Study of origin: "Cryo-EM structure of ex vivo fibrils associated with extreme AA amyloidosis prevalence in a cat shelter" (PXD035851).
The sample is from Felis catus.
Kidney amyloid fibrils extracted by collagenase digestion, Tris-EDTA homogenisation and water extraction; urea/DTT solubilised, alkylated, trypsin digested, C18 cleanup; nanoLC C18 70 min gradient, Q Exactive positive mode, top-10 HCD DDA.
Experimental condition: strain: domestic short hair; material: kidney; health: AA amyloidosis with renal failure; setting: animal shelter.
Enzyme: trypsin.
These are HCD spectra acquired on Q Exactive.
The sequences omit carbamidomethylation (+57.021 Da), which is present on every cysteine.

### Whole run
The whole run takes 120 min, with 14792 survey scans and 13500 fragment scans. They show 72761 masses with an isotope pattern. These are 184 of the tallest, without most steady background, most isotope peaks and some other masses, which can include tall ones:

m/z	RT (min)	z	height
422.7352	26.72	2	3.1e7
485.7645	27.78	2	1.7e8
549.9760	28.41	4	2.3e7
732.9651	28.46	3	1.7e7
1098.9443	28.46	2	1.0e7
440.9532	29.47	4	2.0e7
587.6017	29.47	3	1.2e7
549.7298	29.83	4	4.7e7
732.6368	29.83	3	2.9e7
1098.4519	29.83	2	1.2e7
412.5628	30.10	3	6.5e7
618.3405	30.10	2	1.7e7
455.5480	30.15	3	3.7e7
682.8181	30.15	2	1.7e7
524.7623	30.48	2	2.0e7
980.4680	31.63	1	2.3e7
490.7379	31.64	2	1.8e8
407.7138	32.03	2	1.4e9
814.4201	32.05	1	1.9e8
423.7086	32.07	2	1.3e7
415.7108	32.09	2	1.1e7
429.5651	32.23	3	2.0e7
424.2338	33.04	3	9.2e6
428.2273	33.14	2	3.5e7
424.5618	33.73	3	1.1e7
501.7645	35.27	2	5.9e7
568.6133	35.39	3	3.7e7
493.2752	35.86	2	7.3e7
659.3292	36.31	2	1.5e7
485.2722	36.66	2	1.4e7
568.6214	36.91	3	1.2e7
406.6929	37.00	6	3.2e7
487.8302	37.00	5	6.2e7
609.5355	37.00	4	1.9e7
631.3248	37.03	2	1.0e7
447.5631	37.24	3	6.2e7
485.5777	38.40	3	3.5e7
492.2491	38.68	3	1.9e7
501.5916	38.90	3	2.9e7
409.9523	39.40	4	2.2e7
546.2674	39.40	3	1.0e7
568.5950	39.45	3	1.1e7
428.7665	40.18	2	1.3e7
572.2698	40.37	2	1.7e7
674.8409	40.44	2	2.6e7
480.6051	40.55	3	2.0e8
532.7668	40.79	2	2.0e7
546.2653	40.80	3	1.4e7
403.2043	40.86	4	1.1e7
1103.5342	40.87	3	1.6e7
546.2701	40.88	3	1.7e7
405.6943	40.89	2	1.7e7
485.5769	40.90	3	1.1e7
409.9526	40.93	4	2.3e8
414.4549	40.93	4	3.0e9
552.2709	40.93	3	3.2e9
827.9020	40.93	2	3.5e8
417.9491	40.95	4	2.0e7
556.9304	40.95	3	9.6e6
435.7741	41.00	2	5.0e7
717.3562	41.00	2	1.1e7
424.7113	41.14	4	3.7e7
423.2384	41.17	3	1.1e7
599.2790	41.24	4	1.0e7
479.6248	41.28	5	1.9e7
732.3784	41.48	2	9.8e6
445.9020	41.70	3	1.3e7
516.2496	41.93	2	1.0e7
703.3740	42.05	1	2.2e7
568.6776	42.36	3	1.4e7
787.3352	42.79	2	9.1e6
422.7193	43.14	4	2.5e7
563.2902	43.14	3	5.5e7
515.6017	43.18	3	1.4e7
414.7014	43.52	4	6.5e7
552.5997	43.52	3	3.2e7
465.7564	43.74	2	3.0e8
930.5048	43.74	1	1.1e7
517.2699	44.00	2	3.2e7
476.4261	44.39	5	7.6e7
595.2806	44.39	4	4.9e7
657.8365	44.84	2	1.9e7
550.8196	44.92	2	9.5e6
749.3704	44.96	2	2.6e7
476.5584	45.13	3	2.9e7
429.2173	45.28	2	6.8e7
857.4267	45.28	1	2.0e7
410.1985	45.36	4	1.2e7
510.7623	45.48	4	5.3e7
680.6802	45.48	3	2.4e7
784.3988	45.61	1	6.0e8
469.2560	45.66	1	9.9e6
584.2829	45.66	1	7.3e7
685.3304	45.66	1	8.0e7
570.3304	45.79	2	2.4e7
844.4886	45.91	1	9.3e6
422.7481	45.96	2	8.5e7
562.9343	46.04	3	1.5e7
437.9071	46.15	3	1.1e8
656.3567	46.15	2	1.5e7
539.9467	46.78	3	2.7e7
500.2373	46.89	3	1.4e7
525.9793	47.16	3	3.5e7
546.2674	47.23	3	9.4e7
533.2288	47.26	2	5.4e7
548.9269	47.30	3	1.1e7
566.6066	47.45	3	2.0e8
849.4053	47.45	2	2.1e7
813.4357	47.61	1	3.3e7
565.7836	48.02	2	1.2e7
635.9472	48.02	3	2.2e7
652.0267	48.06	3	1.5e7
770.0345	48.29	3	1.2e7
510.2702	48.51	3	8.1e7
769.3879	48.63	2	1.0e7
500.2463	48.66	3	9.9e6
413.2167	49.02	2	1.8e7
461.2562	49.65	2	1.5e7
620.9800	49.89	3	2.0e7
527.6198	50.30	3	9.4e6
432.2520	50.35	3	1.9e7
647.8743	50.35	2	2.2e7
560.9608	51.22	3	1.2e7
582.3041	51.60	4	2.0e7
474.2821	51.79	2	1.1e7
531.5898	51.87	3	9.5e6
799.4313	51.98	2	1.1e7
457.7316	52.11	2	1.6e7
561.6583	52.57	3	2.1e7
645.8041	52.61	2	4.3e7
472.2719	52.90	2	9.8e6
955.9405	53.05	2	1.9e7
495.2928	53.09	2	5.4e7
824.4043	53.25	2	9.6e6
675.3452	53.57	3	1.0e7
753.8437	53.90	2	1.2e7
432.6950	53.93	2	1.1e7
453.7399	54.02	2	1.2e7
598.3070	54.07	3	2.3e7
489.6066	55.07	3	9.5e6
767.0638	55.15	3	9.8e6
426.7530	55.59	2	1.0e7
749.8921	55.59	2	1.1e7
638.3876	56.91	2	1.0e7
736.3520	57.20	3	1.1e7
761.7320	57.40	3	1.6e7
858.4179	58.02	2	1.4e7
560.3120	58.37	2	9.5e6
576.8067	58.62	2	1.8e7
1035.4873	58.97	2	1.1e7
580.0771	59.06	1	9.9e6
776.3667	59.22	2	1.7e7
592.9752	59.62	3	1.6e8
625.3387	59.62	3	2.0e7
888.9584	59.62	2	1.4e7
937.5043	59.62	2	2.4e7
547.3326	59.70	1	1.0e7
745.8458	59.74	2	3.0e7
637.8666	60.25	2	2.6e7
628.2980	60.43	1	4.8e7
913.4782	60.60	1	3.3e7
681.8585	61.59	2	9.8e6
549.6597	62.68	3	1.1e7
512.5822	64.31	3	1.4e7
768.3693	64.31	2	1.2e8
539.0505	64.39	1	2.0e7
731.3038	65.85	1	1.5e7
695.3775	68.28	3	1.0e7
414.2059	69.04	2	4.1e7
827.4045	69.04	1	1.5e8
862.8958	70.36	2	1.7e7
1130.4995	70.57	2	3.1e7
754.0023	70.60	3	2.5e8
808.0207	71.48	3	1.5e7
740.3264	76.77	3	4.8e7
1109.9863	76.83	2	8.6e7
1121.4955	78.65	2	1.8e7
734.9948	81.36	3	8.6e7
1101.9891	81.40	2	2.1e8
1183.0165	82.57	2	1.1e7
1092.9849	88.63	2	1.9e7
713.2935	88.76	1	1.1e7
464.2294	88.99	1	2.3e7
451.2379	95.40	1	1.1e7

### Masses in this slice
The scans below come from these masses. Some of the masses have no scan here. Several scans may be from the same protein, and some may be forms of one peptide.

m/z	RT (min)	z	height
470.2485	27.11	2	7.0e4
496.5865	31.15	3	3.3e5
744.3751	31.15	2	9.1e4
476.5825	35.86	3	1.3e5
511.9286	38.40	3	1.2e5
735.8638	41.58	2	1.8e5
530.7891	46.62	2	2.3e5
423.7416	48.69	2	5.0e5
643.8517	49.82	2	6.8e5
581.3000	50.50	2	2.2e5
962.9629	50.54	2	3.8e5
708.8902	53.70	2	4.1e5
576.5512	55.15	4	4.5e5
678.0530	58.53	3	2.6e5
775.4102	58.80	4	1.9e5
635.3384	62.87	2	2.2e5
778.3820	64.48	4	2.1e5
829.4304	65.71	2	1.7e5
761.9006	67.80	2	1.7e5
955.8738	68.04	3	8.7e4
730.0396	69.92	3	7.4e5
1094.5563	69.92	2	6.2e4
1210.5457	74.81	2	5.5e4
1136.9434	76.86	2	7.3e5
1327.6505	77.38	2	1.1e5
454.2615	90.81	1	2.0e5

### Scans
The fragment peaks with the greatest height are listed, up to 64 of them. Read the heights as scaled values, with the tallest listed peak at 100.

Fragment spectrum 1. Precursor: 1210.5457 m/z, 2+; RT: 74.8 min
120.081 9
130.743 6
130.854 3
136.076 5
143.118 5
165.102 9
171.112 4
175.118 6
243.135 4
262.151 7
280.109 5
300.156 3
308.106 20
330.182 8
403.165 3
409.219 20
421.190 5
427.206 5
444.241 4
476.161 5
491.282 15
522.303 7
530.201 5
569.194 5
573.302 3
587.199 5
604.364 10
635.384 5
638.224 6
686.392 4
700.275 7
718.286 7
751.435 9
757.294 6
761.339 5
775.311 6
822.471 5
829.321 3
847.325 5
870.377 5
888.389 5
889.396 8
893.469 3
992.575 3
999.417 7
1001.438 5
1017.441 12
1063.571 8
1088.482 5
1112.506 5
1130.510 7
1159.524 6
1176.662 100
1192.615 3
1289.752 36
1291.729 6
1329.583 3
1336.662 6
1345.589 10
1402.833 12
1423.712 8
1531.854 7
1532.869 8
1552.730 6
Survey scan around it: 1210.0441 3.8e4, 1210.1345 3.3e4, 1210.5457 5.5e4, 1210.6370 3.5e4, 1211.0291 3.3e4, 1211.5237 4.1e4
Peak labels: 175.118 (y1 +R); 262.151 (y2 +S); 409.219 (y3 +F); 522.303 (y4 +I); 635.384 (y5 +L); 893.469 (y7 +EE); 1063.571 (y9 +GL); 1192.615 (y10 +E); 1336.662 (y12 +GS); 1423.712 (y13 +S); 1552.730 (y14 +E); 308.106 (b2 +FC); 421.190 (b3 +L); 280.109 (a2); 300.156 (int. LEG); 403.165 (int. CLE); 120.081 (F immonium)
Candidate: FCLEGMEESGSEGLEELIFSR as its M+1 isotope
Est. probability: 0.99
From: Cytosolic non-specific dipeptidase (CNDP2, A0ABI7X4T6)

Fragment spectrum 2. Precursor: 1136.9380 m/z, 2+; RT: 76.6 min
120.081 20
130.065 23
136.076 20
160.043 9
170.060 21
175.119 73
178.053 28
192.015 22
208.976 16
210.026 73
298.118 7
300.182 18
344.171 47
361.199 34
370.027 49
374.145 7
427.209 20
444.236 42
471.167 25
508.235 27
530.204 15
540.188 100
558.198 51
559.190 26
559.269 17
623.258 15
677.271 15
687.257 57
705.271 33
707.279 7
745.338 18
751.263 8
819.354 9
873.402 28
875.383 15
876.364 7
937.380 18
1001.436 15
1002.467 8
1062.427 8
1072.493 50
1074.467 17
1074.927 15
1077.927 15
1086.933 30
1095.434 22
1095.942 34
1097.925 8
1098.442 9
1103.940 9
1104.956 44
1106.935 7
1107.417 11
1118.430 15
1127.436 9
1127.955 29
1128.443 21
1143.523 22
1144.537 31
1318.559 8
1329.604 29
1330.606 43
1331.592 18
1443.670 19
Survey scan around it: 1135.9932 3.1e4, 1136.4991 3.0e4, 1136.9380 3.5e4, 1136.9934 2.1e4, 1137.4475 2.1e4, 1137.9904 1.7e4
Peak labels: none made
Candidate: none found

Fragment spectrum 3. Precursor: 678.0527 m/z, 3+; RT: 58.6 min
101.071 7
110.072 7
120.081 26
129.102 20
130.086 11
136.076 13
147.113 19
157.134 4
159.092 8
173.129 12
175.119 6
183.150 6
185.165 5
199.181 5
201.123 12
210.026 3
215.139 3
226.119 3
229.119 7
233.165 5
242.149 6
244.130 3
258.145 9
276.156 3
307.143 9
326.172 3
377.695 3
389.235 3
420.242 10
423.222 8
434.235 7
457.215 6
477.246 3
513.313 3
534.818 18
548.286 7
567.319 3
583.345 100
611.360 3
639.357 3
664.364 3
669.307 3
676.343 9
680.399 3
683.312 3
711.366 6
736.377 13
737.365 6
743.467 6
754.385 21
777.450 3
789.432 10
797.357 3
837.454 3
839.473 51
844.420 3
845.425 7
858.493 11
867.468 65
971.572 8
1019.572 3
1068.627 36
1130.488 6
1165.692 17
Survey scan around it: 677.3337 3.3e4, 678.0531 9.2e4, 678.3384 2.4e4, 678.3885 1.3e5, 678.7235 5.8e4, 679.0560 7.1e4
Peak labels: 147.113 (y1 +K); 276.156 (y2 +E); 389.235 (y3 +L); 743.467 (y6 +LQL); 858.493 (y7 +D); 971.572 (y8 +L); 1068.627 (y9 +P); 534.818 (y9(2+)); 1165.692 (y10 +P); 583.345 (y10(2+)); 229.119 (b2 +VE); 754.385 (b8); 377.695 (b8(2+)); 867.468 (b9 +L); 434.235 (b9(2+)); 129.102 (y1-18); 130.086 (y1-17); 736.377 (b8-18); 737.365 (b8-17); 201.123 (a2); 258.145 (a3); 839.473 (a9); 226.119 (int. PGA); 242.149 (int. LQ); 326.172 (int. PLD); 423.222 (int. PPLD); 664.364 (int. PPLDLQ); 680.399 (int. PLDLQL); 101.071 (Q immonium)
Candidate: VEGRPGASLPPLDLQLLEK
Est. probability: 0.99
From: pyruvate carboxylase (PC, A0ABI8ASF2)

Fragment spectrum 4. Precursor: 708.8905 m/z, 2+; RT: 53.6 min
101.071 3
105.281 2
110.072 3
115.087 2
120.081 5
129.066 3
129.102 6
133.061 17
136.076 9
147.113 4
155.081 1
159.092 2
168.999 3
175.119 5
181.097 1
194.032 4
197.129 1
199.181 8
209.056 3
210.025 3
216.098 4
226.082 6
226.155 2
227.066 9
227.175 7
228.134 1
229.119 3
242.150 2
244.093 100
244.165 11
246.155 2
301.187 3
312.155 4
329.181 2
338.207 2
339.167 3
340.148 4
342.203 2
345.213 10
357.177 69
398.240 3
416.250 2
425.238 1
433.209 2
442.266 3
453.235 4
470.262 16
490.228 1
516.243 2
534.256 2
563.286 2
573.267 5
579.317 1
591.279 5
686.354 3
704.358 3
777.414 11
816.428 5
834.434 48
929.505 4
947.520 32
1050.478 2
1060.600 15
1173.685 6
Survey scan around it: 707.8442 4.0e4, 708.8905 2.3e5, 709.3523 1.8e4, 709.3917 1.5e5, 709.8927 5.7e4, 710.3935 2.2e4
Peak labels: 147.113 (y1 +K); 244.165 (y2 +P); 345.213 (y3 +T); 416.250 (y4 +A); 579.317 (y5 +Y); 777.414 (y7 +PT); 834.434 (y8 +G); 947.520 (y9 +L); 1060.600 (y10 +L); 1173.685 (y11 +L); 244.093 (b2 +DQ); 357.177 (b3 +L); 470.262 (b4 +L); 129.102 (y1-18); 226.155 (y2-18); 398.240 (y4-18); 816.428 (y8-18); 929.505 (y9-18); 226.082 (b2-18); 227.066 (b2-17); 339.167 (b3-18); 340.148 (b3-17); 453.235 (b4-17); 216.098 (a2); 329.181 (a3); 442.266 (a4); 155.081 (int. GP); 199.181 (int. LL-28); 227.175 (int. LL); 242.150 (int. QL); 433.209 (int. PTYA); 534.256 (int. PTYAT); 101.071 (Q immonium); 136.076 (Y immonium)
Candidate: DQLLLGPTYATPK
Est. probability: 0.99
From: Trifunctional enzyme subunit beta, mitochondrial (HADHB, A0ABI7XL76)

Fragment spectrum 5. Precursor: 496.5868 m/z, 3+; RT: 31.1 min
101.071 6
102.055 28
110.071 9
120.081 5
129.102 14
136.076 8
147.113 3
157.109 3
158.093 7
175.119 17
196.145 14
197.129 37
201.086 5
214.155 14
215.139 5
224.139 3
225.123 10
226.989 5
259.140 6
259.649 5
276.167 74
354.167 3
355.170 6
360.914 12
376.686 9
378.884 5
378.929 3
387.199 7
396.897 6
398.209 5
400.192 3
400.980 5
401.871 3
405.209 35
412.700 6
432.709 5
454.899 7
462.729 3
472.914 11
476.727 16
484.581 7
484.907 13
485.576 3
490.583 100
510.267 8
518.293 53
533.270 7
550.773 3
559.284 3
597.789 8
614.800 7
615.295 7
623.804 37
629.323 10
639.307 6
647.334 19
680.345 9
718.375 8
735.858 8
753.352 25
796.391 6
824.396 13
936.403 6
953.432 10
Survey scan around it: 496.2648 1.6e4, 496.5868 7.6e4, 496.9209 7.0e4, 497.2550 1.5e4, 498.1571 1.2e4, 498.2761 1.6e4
Peak labels: 175.119 (y1 +R); 276.167 (y2 +T); 405.209 (y3 +E); 518.293 (y4 +L); 259.649 (y4(2+)); 647.334 (y5 +E); 718.375 (y6 +A); 559.284 (y9(2+) +REN); 623.804 (y10(2+) +E); 680.345 (y11(2+) +L); 157.109 (y1-18); 158.093 (y1-17); 259.140 (y2-17); 387.199 (y3-18); 629.323 (y5-18); 550.773 (y9-17(2+)); 614.800 (y10-18(2+)); 615.295 (y10-17(2+)); 224.139 (b2-18); 225.123 (b2-17); 354.167 (b3-17); 510.267 (b4-17); 639.307 (b5-17); 753.352 (b6-17); 376.686 (b6-18(2+)); 824.396 (b7-17); 412.700 (b7-17(2+)); 953.432 (b8-17); 476.727 (b8-18(2+)); 533.270 (b9-18(2+)); 597.789 (b10-18(2+)); 101.071 (a1); 214.155 (a2); 490.583 (parent-18(3+)); 201.086 (int. AE); 400.192 (int. REN); 102.055 (E immonium)
Candidate: QLERENAELETR
Est. probability: 0.99
From: IF rod domain-containing protein (KRT36, A0ABI7Z2F7)

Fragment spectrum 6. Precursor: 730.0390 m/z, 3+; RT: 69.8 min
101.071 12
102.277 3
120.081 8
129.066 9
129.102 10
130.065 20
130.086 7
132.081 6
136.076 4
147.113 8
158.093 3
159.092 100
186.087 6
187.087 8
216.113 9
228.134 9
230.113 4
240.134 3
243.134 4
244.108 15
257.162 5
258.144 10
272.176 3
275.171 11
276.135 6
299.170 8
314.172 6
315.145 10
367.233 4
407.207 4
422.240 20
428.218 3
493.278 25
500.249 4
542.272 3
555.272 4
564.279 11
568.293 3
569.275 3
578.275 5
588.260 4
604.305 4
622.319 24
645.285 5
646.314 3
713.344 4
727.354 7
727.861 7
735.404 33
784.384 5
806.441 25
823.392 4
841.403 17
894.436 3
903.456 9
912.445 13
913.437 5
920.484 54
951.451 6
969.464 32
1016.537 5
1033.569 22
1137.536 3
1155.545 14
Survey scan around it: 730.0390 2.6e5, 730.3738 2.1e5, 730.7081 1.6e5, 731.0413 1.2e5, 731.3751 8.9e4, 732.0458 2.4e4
Peak labels: 147.113 (y1 +K); 275.171 (y2 +Q); 422.240 (y3 +F); 493.278 (y4 +A); 622.319 (y5 +E); 735.404 (y6 +L); 806.441 (y7 +A); 920.484 (y8 +N); 1033.569 (y9 +L); 129.066 (b2 +GA); 230.113 (b3 +T); 588.260 (b6 +DDK); 645.285 (b7 +G); 841.403 (b9 +PV); 912.445 (b10 +A); 969.464 (b11 +G); 1155.545 (b12 +W); 578.275 (b12(2+)); 727.354 (b15(2+) +LNA); 129.102 (y1-18); 130.086 (y1-17); 257.162 (y2-18); 258.144 (y2-17); 604.305 (y5-18); 903.456 (y8-17); 1016.537 (y9-17); 823.392 (b9-18); 894.436 (b10-18); 951.451 (b11-18); 1137.536 (b12-18); 569.275 (b12-18(2+)); 101.071 (a2); 158.093 (int. NA-28); 186.087 (int. NA); 216.113 (int. GW-28); 228.134 (int. LN); 243.134 (int. LE); 244.108 (int. GW); 276.135 (int. FQ); 299.170 (int. LNA); 314.172 (int. ALE); 315.145 (int. AGW); 120.081 (F immonium); 159.092 (W immonium); 727.861 (b15(2+)+i)
Candidate: GATDDKGPVAGWLNALEAFQK
Est. probability: 0.99
From: Cytosolic non-specific dipeptidase (CNDP2, A0ABI7X4T6)

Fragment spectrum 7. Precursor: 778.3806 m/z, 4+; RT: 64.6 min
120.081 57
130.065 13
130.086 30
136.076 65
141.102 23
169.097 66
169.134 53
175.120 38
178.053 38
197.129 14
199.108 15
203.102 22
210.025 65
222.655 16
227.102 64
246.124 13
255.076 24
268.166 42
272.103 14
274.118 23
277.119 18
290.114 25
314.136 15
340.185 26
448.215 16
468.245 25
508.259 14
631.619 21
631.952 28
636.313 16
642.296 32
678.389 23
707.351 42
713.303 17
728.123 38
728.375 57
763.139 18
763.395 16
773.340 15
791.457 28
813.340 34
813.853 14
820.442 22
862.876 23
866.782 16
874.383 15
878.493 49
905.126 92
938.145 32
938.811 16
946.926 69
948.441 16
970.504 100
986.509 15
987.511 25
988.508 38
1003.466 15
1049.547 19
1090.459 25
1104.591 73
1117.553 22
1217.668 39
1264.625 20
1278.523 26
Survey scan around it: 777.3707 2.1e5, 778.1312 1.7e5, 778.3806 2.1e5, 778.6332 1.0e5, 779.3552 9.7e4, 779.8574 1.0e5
Peak labels: 175.120 (y1 +R); 448.215 (y4 +SAD); 642.296 (y6 +GH); 773.340 (y7 +M); 874.383 (y8 +T); 1090.459 (y10 +SE); 1278.523 (y12 +ST); 713.303 (y13(2+) +F); 813.340 (y15(2+) +AE); 862.876 (y16(2+) +V); 946.926 (y18(2+) +PA); 631.619 (y18(3+)); 1003.466 (y19(2+) +L); 791.457 (b6); 878.493 (b7 +S); 1104.591 (b9 +PE); 1217.668 (b10 +L); 268.166 (int. PAV); 314.136 (int. SPE); 340.185 (int. PEL); 468.245 (int. PAVAE); 120.081 (F immonium); 631.952 (y18(3+)+i)
Candidate: FRLNFLSPELPAVAEFSTSETMGHSADR as its M+1 isotope
Est. probability: 0.99
From: Trifunctional enzyme subunit beta, mitochondrial (HADHB, A0ABI7XL76)

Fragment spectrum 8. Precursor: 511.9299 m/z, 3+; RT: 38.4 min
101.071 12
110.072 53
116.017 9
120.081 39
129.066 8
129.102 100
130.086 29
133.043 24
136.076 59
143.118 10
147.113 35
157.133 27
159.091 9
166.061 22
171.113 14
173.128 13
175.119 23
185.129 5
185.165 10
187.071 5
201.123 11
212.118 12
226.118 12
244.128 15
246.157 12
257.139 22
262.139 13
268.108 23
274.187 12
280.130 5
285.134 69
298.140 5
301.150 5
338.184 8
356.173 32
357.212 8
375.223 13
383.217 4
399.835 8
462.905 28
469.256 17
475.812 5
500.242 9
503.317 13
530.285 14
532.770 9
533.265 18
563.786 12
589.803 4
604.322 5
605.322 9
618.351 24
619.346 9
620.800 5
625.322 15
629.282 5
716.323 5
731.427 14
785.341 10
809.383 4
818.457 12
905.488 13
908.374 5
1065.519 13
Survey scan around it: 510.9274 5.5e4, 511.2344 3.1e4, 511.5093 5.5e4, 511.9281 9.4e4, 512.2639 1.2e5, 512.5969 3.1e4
Peak labels: 147.113 (y1 +K); 262.139 (y2 +D); 375.223 (y3 +L); 503.317 (y4 +K); 618.351 (y5 +D); 731.427 (y6 +I); 818.457 (y7 +S); 905.488 (y8 +S); 1065.519 (y9 +C); 533.265 (y9(2+)); 589.803 (y10(2+) +I); 625.322 (y11(2+) +A); 462.905 (y12(3+) +H); 285.134 (b2 +FH); 356.173 (b3 +A); 469.256 (b4 +I); 629.282 (b5 +C); 716.323 (b6 +S); 129.102 (y1-18); 130.086 (y1-17); 244.128 (y2-18); 357.212 (y3-18); 785.341 (b7-18); 257.139 (a2); 157.133 (int. AI-28); 173.128 (int. SI-28); 185.129 (int. AI); 201.123 (int. SI); 110.072 (H immonium); 120.081 (F immonium); 133.043 (C(cam) immonium)
Candidate: FHAICSSIDKLDK
Est. probability: 0.99
From: histidine--tRNA ligase (HARS2, A0ABI8ABX6)

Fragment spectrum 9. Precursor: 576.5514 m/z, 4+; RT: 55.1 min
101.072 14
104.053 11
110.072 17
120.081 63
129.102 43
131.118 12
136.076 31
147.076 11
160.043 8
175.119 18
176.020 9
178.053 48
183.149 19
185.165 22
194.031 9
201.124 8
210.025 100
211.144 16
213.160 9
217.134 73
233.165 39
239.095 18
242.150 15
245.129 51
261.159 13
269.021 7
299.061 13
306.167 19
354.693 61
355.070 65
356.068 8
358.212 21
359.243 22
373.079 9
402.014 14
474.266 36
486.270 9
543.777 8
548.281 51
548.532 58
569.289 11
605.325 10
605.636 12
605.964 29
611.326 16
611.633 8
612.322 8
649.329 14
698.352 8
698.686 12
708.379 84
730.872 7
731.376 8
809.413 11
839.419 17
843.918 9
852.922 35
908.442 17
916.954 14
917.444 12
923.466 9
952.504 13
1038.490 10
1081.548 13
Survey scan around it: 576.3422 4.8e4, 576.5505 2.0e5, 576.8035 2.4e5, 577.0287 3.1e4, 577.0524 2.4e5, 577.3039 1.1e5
Peak labels: 175.119 (y1 +R); 359.243 (y3 +LA); 474.266 (y4 +D); 611.326 (y5 +H); 306.167 (y5(2+)); 708.379 (y6 +P); 354.693 (y6(2+)); 839.419 (y7 +M); 952.504 (y8 +L); 1081.548 (y9 +E); 605.325 (y10(2+) +K); 809.413 (y14(2+)); 852.922 (y15(2+) +S); 916.954 (y16(2+) +Q); 611.633 (y16(3+)); 649.329 (y17(3+) +L); 698.352 (y18(3+) +F); 548.281 (y19(4+) +P); 211.144 (b2 +IP); 358.212 (b3 +F); 843.918 (y15-18(2+)); 908.442 (y16-17(2+)); 183.149 (a2); 217.134 (int. PF-28); 233.165 (int. FL-28); 242.150 (int. LQ); 245.129 (int. PF); 261.159 (int. FL); 486.270 (int. PFLQ); 101.072 (Q immonium); 104.053 (M immonium); 110.072 (H immonium); 120.081 (F immonium); 136.076 (Y immonium); 548.532 (y19(4+)+i); 698.686 (y18(3+)+i)
Candidate: IPFLQSGTSYKELMPHDLAR
Est. probability: 0.99
From: Trifunctional enzyme subunit beta, mitochondrial (HADHB, A0ABI7XL76)

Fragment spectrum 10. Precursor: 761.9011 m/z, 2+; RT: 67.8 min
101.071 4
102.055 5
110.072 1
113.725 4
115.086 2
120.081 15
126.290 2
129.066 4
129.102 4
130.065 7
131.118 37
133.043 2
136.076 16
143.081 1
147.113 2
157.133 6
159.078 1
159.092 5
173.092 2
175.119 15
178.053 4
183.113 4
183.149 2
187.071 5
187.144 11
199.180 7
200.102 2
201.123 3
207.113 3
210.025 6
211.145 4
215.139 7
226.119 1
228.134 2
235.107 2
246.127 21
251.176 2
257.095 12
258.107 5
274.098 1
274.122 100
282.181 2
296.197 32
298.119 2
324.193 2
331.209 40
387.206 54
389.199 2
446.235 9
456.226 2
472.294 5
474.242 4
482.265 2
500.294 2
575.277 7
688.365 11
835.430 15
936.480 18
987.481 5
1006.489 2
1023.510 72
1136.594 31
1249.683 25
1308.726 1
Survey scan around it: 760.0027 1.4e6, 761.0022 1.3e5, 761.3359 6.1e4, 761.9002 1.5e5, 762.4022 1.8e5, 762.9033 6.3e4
Peak labels: 175.119 (y1 +R); 331.209 (y3 +GV); 446.235 (y4 +D); 575.277 (y5 +E); 936.480 (y8 +TFL); 1023.510 (y9 +S); 1136.594 (y10 +I); 1249.683 (y11 +L); 274.122 (b2 +LC); 387.206 (b3 +L); 500.294 (b4 +I); 688.365 (b6 +ST); 835.430 (b7 +F); 1006.489 (y9-17); 246.127 (a2); 472.294 (a4); 183.113 (int. IS-18); 201.123 (int. IS); 102.055 (E immonium); 120.081 (F immonium); 133.043 (C(cam) immonium)
Candidate: LCLISTFLEDGVR
Est. probability: 0.99
From: Surfeit locus protein 4 (SURF4, A0ABI7VTG1)

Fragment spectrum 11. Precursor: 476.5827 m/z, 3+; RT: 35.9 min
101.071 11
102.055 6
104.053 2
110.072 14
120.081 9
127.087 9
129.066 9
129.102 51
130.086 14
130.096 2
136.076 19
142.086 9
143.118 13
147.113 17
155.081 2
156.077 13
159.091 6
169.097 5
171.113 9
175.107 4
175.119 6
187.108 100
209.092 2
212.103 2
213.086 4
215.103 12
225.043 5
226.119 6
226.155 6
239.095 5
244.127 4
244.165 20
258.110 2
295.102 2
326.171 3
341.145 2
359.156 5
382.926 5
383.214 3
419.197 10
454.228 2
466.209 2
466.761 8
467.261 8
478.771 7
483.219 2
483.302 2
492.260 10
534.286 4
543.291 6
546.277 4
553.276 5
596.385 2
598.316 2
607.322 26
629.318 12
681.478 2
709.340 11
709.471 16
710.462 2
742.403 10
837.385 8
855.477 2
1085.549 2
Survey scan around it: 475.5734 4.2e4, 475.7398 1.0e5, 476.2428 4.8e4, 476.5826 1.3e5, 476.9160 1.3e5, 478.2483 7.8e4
Peak labels: 147.113 (y1 +K); 492.260 (y4 +GCK); 629.318 (y5 +H); 742.403 (y6 +L); 478.771 (y8(2+) +TL); 543.291 (y9(2+) +E); 607.322 (y11(2+) +GA); 215.103 (b2 +DV); 129.102 (y1-18); 130.086 (y1-17); 534.286 (y9-18(2+)); 598.316 (y11-18(2+)); 187.108 (a2); 244.127 (a3); 101.071 (int. GA-28); 129.066 (int. GA); 258.110 (int. GAE); 359.156 (int. GAET); 102.055 (E immonium); 110.072 (H immonium)
Candidate: DVGAETLLHGCKK
Est. probability: 0.99
From: Cytosolic non-specific dipeptidase (CNDP2, A0ABI7X4T6)

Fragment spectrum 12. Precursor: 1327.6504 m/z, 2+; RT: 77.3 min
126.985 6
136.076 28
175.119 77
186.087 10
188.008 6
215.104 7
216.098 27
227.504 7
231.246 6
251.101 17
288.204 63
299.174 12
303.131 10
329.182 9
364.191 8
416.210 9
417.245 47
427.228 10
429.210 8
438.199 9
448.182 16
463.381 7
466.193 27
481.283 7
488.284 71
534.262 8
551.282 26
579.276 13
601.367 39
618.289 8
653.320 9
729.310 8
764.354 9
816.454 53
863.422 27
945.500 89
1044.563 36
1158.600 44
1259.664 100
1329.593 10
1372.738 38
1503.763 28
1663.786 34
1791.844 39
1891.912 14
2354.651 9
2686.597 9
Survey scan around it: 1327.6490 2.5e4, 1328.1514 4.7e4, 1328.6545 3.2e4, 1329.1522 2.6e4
Peak labels: 175.119 (y1 +R); 288.204 (y2 +I); 417.245 (y3 +E); 488.284 (y4 +A); 601.367 (y5 +L); 1158.600 (y20(2+)); 251.101 (b2 +YS); 466.193 (b4 +SQ); 579.276 (b5 +L); 448.182 (b4-18); 438.199 (a4); 551.282 (a5); 303.131 (int. SSQ); 329.182 (int. SQL); 136.076 (Y immonium)
Candidate: YSSQLAQMQCLISN(deam)VEAQLAEIR as its M+1 isotope
Est. probability: 0.35
Next best: YSSQLAQMQ(deam)CLISNVEAQLAEIR as its M+1 isotope (confidence 0.20); YSSQLAQMQCLISNVEAQ(deam)LAEIR as its M+1 isotope (confidence 0.15); YSSQLAQ(deam)MQCLISNVEAQLAEIR as its M+1 isotope (confidence 0.15)
From: IF rod domain-containing protein (KRT36, A0ABI7Z2F7)

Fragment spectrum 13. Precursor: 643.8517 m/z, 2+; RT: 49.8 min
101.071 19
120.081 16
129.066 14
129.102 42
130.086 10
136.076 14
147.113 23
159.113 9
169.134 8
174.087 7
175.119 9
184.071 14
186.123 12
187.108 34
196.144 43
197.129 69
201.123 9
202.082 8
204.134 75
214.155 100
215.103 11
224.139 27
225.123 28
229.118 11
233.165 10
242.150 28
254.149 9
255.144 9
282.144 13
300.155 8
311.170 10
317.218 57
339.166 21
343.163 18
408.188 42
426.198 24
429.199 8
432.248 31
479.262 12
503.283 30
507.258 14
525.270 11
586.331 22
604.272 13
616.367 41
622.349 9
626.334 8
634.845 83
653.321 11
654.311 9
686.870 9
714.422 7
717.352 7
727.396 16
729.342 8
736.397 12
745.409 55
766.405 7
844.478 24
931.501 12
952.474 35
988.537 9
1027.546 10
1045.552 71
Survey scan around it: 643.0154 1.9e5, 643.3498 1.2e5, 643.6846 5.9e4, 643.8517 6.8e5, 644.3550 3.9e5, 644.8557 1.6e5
Peak labels: 147.113 (y1 +K); 204.134 (y2 +G); 317.218 (y3 +I); 432.248 (y4 +D); 503.283 (y5 +A); 616.367 (y6 +L); 745.409 (y7 +E); 844.478 (y8 +V); 931.501 (y9 +S); 988.537 (y10 +G); 1045.552 (y11 +G); 242.150 (b2 +QL); 129.102 (y1-18); 130.086 (y1-17); 186.123 (y2-18); 187.108 (y2-17); 727.396 (y7-18); 1027.546 (y11-18); 224.139 (b2-18); 225.123 (b2-17); 282.144 (b3-17); 339.166 (b4-17); 426.198 (b5-17); 525.270 (b6-17); 653.321 (b7-18); 654.311 (b7-17); 766.405 (b8-18); 952.474 (b10-18); 101.071 (a1); 214.155 (a2); 634.845 (parent-18(2+)); 184.071 (int. GGS-18); 201.123 (int. VE-28); 202.082 (int. GGS); 229.118 (int. VE); 300.155 (int. LAD); 429.199 (int. ELAD)
Candidate: QLGGSVELADIGK
Est. probability: 0.99
From: Cytosolic non-specific dipeptidase (CNDP2, A0ABI7X4T6)

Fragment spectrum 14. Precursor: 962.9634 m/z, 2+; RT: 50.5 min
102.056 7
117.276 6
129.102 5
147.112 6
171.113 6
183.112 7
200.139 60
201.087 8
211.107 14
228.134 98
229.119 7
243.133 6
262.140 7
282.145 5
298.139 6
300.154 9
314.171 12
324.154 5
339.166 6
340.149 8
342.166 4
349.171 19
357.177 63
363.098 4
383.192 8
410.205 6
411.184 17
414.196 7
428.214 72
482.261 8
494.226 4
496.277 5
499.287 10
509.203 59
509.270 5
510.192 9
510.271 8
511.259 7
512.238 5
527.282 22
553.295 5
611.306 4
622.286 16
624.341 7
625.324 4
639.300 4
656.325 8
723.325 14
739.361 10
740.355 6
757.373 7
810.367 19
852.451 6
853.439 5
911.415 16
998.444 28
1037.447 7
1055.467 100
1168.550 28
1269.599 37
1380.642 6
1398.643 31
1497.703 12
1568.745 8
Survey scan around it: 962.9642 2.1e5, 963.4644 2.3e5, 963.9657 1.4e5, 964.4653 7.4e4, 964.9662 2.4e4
Peak labels: 147.112 (y1 +K); 262.140 (y2 +D); 349.171 (y3 +S); 509.203 (y4 +C); 622.286 (y5 +I); 810.367 (y7 +ST); 911.415 (y8 +T); 998.444 (y9 +S); 1055.467 (y10 +G); 1168.550 (y11 +L); 1269.599 (y12 +T); 1398.643 (y13 +E); 1497.703 (y14 +V); 1568.745 (y15 +A); 228.134 (b2 +NL); 357.177 (b3 +E); 428.214 (b4 +A); 527.282 (b5 +V); 656.325 (b6 +E); 757.373 (b7 +T); 129.102 (y1-18); 1037.447 (y10-18); 1380.642 (y13-18); 211.107 (b2-17); 339.166 (b3-18); 340.149 (b3-17); 410.205 (b4-18); 411.184 (b4-17); 509.270 (b5-18); 639.300 (b6-17); 739.361 (b7-18); 852.451 (b8-18); 200.139 (a2); 499.287 (a5); 171.113 (int. AV); 201.087 (int. EA); 229.119 (int. VE); 243.133 (int. LE); 282.145 (int. EAV-18); 300.154 (int. EAV); 314.171 (int. LEA); 363.098 (int. CSD); 102.056 (E immonium)
Candidate: NLEAVETLGSTSTICSDK
Est. probability: 0.99
From: Sodium/potassium-transporting ATPase subunit alpha (ATP1A1, A0ABI8A2Q4)

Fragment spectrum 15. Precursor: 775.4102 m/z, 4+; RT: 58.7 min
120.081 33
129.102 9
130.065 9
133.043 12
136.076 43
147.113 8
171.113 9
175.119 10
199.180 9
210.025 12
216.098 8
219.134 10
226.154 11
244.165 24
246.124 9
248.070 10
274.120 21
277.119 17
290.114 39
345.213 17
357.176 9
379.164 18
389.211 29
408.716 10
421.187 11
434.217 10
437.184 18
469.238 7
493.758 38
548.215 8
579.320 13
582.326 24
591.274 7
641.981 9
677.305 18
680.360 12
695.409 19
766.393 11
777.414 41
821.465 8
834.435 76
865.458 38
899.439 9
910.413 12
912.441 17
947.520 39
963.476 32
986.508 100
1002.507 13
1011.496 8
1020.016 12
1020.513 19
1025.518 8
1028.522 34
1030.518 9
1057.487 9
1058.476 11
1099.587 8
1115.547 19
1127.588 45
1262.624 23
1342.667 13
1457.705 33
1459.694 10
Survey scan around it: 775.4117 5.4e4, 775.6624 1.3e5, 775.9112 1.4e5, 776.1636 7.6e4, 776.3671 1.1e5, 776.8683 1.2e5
Relative to scan 4, the neutral mass is about 1681.85 Da heavier. Recurring here: that scan's y1, y2, y3, y5, y7, y8 and y9.
Peak labels: 147.113 (y1 +K); 244.165 (y2 +P); 345.213 (y3 +T); 579.320 (y5 +YA); 680.360 (y6 +T); 777.414 (y7 +P); 389.211 (y7(2+)); 834.435 (y8 +G); 947.520 (y9 +L); 821.465 (y15(2+)); 766.393 (b6); 865.458 (b7 +V); 1028.522 (b8 +Y); 1127.588 (b9 +V); 1342.667 (b11 +SQ); 1457.705 (b12 +D); 899.439 (b15(2+) +PKD); 963.476 (b16(2+) +Q); 1020.016 (b17(2+) +L); 129.102 (y1-18); 226.154 (y2-18); 408.716 (y8-18(2+)); 1011.496 (b8-17); 1099.587 (a9); 171.113 (int. LG); 216.098 (int. SQ); 357.176 (int. DQL); 469.238 (int. QDPK); 582.326 (int. PKDQL); 695.409 (int. PKDQLL); 120.081 (F immonium); 136.076 (Y immonium); 1020.513 (b17(2+)+i)
Candidate: AYLRDFVYVSQDPKDQLLLGPTYATPK
Est. probability: 0.99
From: Trifunctional enzyme subunit beta, mitochondrial (HADHB, A0ABI7XL76)

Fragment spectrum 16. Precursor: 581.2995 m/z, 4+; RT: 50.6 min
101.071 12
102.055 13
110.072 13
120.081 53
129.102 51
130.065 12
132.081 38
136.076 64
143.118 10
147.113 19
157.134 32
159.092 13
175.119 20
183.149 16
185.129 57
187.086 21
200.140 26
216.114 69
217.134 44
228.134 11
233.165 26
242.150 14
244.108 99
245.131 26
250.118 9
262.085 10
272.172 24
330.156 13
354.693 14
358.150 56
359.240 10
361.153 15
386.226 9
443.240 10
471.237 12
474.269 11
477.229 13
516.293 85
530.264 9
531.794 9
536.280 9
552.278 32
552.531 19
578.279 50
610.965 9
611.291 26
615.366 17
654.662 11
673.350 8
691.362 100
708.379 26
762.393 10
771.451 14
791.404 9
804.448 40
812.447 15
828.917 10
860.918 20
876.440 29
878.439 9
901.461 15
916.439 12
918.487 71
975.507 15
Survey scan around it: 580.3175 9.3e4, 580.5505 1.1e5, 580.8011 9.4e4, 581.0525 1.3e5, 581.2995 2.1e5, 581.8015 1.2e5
Peak labels: 175.119 (y1 +R); 359.240 (y3 +LA); 474.269 (y4 +D); 708.379 (y6 +PH); 354.693 (y6(2+)); 860.918 (y15(2+)); 828.917 (y15-64(2+)); 916.439 (y16-18(2+)); 183.149 (a2); 102.055 (E immonium); 110.072 (H immonium); 120.081 (F immonium); 136.076 (Y immonium)
Candidate: IPFLQ(deam)SGTSYKELM(ox)PHDLAR as its M+2 isotope
Est. probability: 0.35
Next best: IPFLQSGTSYKELM(ox)PHDLAR as its M+3 isotope (confidence 0.10)
From: Trifunctional enzyme subunit beta, mitochondrial (HADHB, A0ABI7XL76), if the peptide is right

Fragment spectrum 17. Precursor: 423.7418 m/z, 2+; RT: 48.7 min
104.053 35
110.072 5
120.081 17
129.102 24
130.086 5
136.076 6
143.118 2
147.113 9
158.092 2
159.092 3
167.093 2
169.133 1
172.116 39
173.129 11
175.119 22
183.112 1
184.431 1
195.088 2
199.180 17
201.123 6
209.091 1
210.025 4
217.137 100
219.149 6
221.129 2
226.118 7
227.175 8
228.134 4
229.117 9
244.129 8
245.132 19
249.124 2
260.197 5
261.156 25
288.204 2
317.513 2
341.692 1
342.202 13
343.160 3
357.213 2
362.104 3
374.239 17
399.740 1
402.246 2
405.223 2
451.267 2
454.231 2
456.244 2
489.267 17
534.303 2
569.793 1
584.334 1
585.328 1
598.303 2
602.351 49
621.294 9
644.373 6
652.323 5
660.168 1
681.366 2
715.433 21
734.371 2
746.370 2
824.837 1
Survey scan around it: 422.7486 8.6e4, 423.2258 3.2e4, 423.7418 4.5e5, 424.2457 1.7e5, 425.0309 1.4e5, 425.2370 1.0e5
Peak labels: 147.113 (y1 +K); 261.156 (y2 +N); 374.239 (y3 +L); 489.267 (y4 +D); 602.351 (y5 +L); 715.433 (y6 +L); 245.132 (b2 +ML); 129.102 (y1-18); 130.086 (y1-17); 244.129 (y2-17); 357.213 (y3-17); 584.334 (y5-18); 585.328 (y5-17); 217.137 (a2); 199.180 (int. LL-28); 201.123 (int. LD-28); 227.175 (int. LL); 228.134 (int. LN); 229.117 (int. LD); 342.202 (int. LLD); 343.160 (int. DLN); 456.244 (int. LDLN); 104.053 (M immonium)
Candidate: MLLDLNK
Est. probability: 0.99
From: Trifunctional enzyme subunit beta, mitochondrial (HADHB, A0ABI7XL76)

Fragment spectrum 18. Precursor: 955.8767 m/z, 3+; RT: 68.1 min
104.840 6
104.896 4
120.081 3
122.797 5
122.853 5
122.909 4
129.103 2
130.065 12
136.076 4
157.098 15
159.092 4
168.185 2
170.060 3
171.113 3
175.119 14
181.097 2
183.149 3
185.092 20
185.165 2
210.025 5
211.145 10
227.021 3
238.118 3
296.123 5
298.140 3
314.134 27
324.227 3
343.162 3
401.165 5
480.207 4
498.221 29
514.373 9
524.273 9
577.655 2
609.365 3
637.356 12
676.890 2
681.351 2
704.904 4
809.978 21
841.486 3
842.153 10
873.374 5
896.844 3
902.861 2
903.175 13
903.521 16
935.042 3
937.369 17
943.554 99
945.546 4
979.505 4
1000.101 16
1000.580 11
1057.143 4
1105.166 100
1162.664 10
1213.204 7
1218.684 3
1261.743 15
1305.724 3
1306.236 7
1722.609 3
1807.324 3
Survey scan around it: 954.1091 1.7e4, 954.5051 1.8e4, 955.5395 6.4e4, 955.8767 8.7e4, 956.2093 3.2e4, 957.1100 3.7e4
Peak labels: 175.119 (y1 +R); 514.373 (y4 +ILL); 704.904 (y13(2+)); 809.978 (y15(2+) +PI); 943.554 (y18(2+) +PAV); 1000.101 (y19(2+) +I); 1105.166 (y21(2+) +PI); 1162.664 (y22(2+) +D); 1213.204 (y23(2+) +T); 1261.743 (y24(2+) +P); 343.162 (b4); 979.505 (b10); 935.042 (y18-17(2+)); 238.118 (b3-18); 157.098 (int. SP-28); 171.113 (int. AV); 183.149 (int. PI-28); 185.092 (int. SP); 211.145 (int. PI); 296.123 (int. PTD-18); 314.134 (int. PTD); 324.227 (int. PII); 401.165 (int. SPTD); 498.221 (int. PSPTD); 524.273 (int. PTDPI); 637.356 (int. PTDPII); 120.081 (F immonium)
Candidate: ASPSPTDPIIPAVPIGPPPAGFRDILLR as its M+1 isotope
Est. probability: 0.90
From: pyruvate carboxylase (PC, A0ABI8ASF2)

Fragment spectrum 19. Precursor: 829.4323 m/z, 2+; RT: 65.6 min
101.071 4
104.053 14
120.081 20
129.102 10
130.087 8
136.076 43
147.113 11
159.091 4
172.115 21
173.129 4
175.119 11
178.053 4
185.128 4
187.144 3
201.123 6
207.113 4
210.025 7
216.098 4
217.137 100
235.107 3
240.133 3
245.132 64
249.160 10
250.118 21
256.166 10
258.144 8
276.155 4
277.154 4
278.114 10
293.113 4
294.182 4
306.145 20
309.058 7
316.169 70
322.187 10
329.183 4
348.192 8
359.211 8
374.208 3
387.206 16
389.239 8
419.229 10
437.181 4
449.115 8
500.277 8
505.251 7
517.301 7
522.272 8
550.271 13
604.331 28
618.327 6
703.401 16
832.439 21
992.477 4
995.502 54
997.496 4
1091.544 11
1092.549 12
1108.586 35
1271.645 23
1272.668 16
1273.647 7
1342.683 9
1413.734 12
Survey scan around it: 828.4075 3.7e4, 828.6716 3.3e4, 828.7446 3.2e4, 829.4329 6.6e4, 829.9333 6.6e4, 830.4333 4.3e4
Peak labels: 147.113 (y1 +K); 276.155 (y2 +E); 389.239 (y3 +L); 517.301 (y4 +Q); 604.331 (y5 +S); 703.401 (y6 +V); 832.439 (y7 +E); 995.502 (y8 +Y); 1108.586 (y9 +L); 1271.645 (y10 +Y); 1342.683 (y11 +A); 1413.734 (y12 +A); 245.132 (b2 +ML); 316.169 (b3 +A); 387.206 (b4 +A); 550.271 (b5 +Y); 129.102 (y1-18); 130.087 (y1-17); 258.144 (y2-18); 500.277 (y4-17); 217.137 (a2); 359.211 (a4); 522.272 (a5); 185.128 (int. LA); 207.113 (int. AY-28); 216.098 (int. SQ); 235.107 (int. AY); 249.160 (int. YL-28); 256.166 (int. LAA); 277.154 (int. YL); 293.113 (int. YE); 306.145 (int. AAY); 329.183 (int. SQL); 348.192 (int. AYL); 419.229 (int. LAAY); 101.071 (Q immonium); 104.053 (M immonium); 136.076 (Y immonium)
Candidate: MLAAYLYEVSQLEK
Est. probability: 0.99
From: Cytosolic non-specific dipeptidase (CNDP2, A0ABI7X4T6)

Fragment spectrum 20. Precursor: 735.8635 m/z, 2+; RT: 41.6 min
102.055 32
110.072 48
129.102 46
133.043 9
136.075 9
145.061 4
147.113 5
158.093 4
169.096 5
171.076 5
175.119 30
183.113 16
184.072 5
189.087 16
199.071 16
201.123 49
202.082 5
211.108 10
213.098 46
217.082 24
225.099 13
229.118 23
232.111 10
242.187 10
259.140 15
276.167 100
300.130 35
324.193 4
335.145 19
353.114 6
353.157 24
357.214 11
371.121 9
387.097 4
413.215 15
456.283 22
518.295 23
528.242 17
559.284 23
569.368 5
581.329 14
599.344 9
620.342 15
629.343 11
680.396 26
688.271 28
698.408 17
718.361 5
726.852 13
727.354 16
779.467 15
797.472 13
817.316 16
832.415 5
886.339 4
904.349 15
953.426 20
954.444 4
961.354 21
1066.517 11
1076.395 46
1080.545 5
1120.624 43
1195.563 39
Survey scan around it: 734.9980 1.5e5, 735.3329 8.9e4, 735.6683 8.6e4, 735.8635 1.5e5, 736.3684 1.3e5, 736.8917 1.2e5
Compared with scan 5, this peptide measures about 17.03 Da lighter. Recurring here: that scan's y1, y2, y4 and y9(2+).
Peak labels: 175.119 (y1 +R); 276.167 (y2 +T); 518.295 (y4 +LE); 832.415 (y7 +NAE); 559.284 (y9(2+) +RE); 953.426 (b8); 1066.517 (b9 +L); 1195.563 (b10 +E); 158.093 (y1-17); 259.140 (y2-17); 726.852 (parent-18(2+)); 727.354 (parent-17(2+)); 102.055 (E immonium)
Candidate: (pyro)-QLERENAELETR
Est. probability: 0.99
From: IF rod domain-containing protein (KRT36, A0ABI7Z2F7)

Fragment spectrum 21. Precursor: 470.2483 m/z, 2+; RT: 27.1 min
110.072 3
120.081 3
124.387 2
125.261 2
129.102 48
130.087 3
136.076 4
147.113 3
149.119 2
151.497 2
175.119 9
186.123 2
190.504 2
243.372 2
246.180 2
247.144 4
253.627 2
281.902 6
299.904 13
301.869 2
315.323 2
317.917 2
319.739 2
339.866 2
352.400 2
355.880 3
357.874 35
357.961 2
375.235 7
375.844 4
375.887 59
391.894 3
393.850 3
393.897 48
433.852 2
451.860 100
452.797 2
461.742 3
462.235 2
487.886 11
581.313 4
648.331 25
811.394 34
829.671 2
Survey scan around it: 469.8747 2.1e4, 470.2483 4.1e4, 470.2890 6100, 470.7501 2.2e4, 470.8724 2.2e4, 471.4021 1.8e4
Peak labels: 175.119 (y1 +R); 375.235 (y3 +LS); 648.331 (y6 +GTD); 811.394 (y7 +Y); 461.742 (parent-17(2+)); 136.076 (Y immonium)
Candidate: KYGTDLSR
Est. probability: 0.75
From: Sodium/potassium-transporting ATPase subunit alpha (ATP1A1, A0ABI8A2Q4), if the peptide is right

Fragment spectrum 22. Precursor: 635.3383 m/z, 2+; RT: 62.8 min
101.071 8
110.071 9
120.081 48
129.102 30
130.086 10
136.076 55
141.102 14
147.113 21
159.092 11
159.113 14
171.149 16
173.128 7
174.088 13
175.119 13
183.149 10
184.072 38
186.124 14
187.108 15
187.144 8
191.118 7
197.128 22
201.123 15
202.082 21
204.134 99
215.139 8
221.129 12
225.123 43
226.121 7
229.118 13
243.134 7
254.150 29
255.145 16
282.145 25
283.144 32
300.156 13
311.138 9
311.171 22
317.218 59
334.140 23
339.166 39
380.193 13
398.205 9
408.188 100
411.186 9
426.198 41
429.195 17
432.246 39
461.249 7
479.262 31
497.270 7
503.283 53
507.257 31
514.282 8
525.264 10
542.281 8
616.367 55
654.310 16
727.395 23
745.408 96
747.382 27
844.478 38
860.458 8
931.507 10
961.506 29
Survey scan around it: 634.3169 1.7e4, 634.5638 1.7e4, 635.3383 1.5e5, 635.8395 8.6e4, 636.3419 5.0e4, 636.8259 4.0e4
Against scan 13, the neutral mass is about 17.03 Da lighter. Shared peaks include that scan's y2, y3, y4, y5, y6, y7, y8 and y9. Moved by the same mass: that scan's b2 to 225.123.
Peak labels: 147.113 (y1 +K); 204.134 (y2 +G); 317.218 (y3 +I); 432.246 (y4 +D); 503.283 (y5 +A); 616.367 (y6 +L); 745.408 (y7 +E); 844.478 (y8 +V); 931.507 (y9 +S); 225.123 (b2 +(pyro)-QL); 282.145 (b3 +G); 339.166 (b4 +G); 426.198 (b5 +S); 525.264 (b6 +V); 654.310 (b7 +E); 129.102 (y1-18); 130.086 (y1-17); 186.124 (y2-18); 187.108 (y2-17); 727.395 (y7-18); 408.188 (b5-18); 507.257 (b6-18); 197.128 (a2); 254.150 (a3); 311.171 (a4); 398.205 (a5); 497.270 (a6); 184.072 (int. GGS-18); 201.123 (int. VE-28); 202.082 (int. GGS); 215.139 (int. EL-28); 229.118 (int. VE); 243.134 (int. EL); 300.156 (int. LAD); 429.195 (int. ELAD); 101.071 (Q immonium)
Candidate: (pyro)-QLGGSVELADIGK
Est. probability: 0.99
From: Cytosolic non-specific dipeptidase (CNDP2, A0ABI7X4T6)

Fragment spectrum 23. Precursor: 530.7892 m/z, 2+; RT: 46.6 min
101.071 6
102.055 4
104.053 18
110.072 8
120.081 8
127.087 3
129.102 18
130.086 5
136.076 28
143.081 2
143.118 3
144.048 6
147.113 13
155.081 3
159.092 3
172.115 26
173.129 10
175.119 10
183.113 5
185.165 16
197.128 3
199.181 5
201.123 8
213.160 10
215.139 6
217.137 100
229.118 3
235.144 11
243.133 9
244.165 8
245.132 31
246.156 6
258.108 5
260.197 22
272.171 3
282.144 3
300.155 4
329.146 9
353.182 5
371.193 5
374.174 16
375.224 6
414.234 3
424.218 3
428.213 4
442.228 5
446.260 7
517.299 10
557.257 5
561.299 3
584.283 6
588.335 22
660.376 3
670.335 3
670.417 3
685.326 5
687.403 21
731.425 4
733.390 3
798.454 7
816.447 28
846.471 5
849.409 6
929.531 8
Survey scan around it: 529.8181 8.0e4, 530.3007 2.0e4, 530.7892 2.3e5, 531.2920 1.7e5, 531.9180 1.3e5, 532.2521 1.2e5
Peak labels: 147.113 (y1 +K); 260.197 (y2 +I); 375.224 (y3 +D); 446.260 (y4 +A); 517.299 (y5 +A); 588.335 (y6 +A); 687.403 (y7 +V); 816.447 (y8 +E); 929.531 (y9 +L); 245.132 (b2 +ML); 374.174 (b3 +E); 129.102 (y1-18); 130.086 (y1-17); 217.137 (a2); 143.081 (int. AA); 201.123 (int. EV-28); 215.139 (int. LE-28); 229.118 (int. EV); 243.133 (int. LE); 258.108 (int. AAD); 282.144 (int. EVA-18); 300.155 (int. EVA); 329.146 (int. AAAD); 371.193 (int. EVAA); 102.055 (E immonium); 104.053 (M immonium)
Candidate: MLEVAAADIK
Est. probability: 0.99
From: Cytosolic non-specific dipeptidase (CNDP2, A0ABI7X4T6)

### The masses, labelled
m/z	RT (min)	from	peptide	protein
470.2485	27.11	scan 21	KYGTDLSR (uncertain)	ATP1A1, if the peptide is right
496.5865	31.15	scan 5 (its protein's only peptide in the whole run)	QLERENAELETR	KRT36 (rests on one peptide)
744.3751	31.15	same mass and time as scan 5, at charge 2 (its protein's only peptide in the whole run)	QLERENAELETR	KRT36 (rests on one peptide)
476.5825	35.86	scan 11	DVGAETLLHGCKK	CNDP2
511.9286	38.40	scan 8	FHAICSSIDKLDK	HARS2
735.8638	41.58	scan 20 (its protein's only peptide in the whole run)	(pyro)-QLERENAELETR	KRT36 (rests on one peptide)
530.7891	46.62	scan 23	MLEVAAADIK	CNDP2
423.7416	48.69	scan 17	MLLDLNK	HADHB
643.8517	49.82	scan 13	QLGGSVELADIGK	CNDP2
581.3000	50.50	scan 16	IPFLQ(deam)SGTSYKELM(ox)PHDLAR as its M+2 isotope (only a guess)	HADHB, if the peptide is right
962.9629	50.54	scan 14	NLEAVETLGSTSTICSDK	ATP1A1
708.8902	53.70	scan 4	DQLLLGPTYATPK	HADHB
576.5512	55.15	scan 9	IPFLQSGTSYKELMPHDLAR	HADHB
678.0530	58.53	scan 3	VEGRPGASLPPLDLQLLEK	pyruvate carboxylase (A0ABI8ASF2)
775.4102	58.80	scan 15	AYLRDFVYVSQDPKDQLLLGPTYATPK	HADHB
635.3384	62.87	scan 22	(pyro)-QLGGSVELADIGK	CNDP2
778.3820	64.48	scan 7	FRLNFLSPELPAVAEFSTSETMGHSADR as its M+1 isotope	HADHB
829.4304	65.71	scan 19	MLAAYLYEVSQLEK	CNDP2
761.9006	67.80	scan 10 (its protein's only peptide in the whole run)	LCLISTFLEDGVR	SURF4 (rests on one peptide)
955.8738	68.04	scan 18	ASPSPTDPIIPAVPIGPPPAGFRDILLR as its M+1 isotope	pyruvate carboxylase (A0ABI8ASF2)
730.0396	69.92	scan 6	GATDDKGPVAGWLNALEAFQK	CNDP2
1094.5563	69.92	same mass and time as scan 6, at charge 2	GATDDKGPVAGWLNALEAFQK	CNDP2
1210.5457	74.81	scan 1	FCLEGMEESGSEGLEELIFSR as its M+1 isotope	CNDP2
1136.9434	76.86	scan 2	unlabelled	-
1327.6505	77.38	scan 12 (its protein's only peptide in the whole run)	YSSQLAQMQCLISN(deam)VEAQLAEIR as its M+1 isotope (uncertain)	KRT36 (rests on one peptide)
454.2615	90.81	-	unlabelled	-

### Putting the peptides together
- Scans 1, 6, 11, 13, 19, 22 and 23: 6 peptides of Cytosolic non-specific dipeptidase (CNDP2, A0ABI7X4T6). These scans cover residues 44-66, 129-149, 160-180, 290-302 and 462-475 of its 475 residues.
- Scans 3 and 18: 2 peptides of pyruvate carboxylase (PC, A0ABI8ASF2). These scans cover residues 585-612 and 1039-1057 of its 1243 residues.
- Scans 4, 7, 9, 15 and 17: 5 peptides of Trifunctional enzyme subunit beta, mitochondrial (HADHB, A0ABI7XL76). These scans cover residues 97-116, 217-223, 237-264 and 370-396 of its 509 residues. Scan 16 may belong here too.
- Scans 5, 12 and 20: 2 peptides of IF rod domain-containing protein (KRT36, A0ABI7Z2F7). These scans cover residues 113-124 and 344-366 of its 467 residues.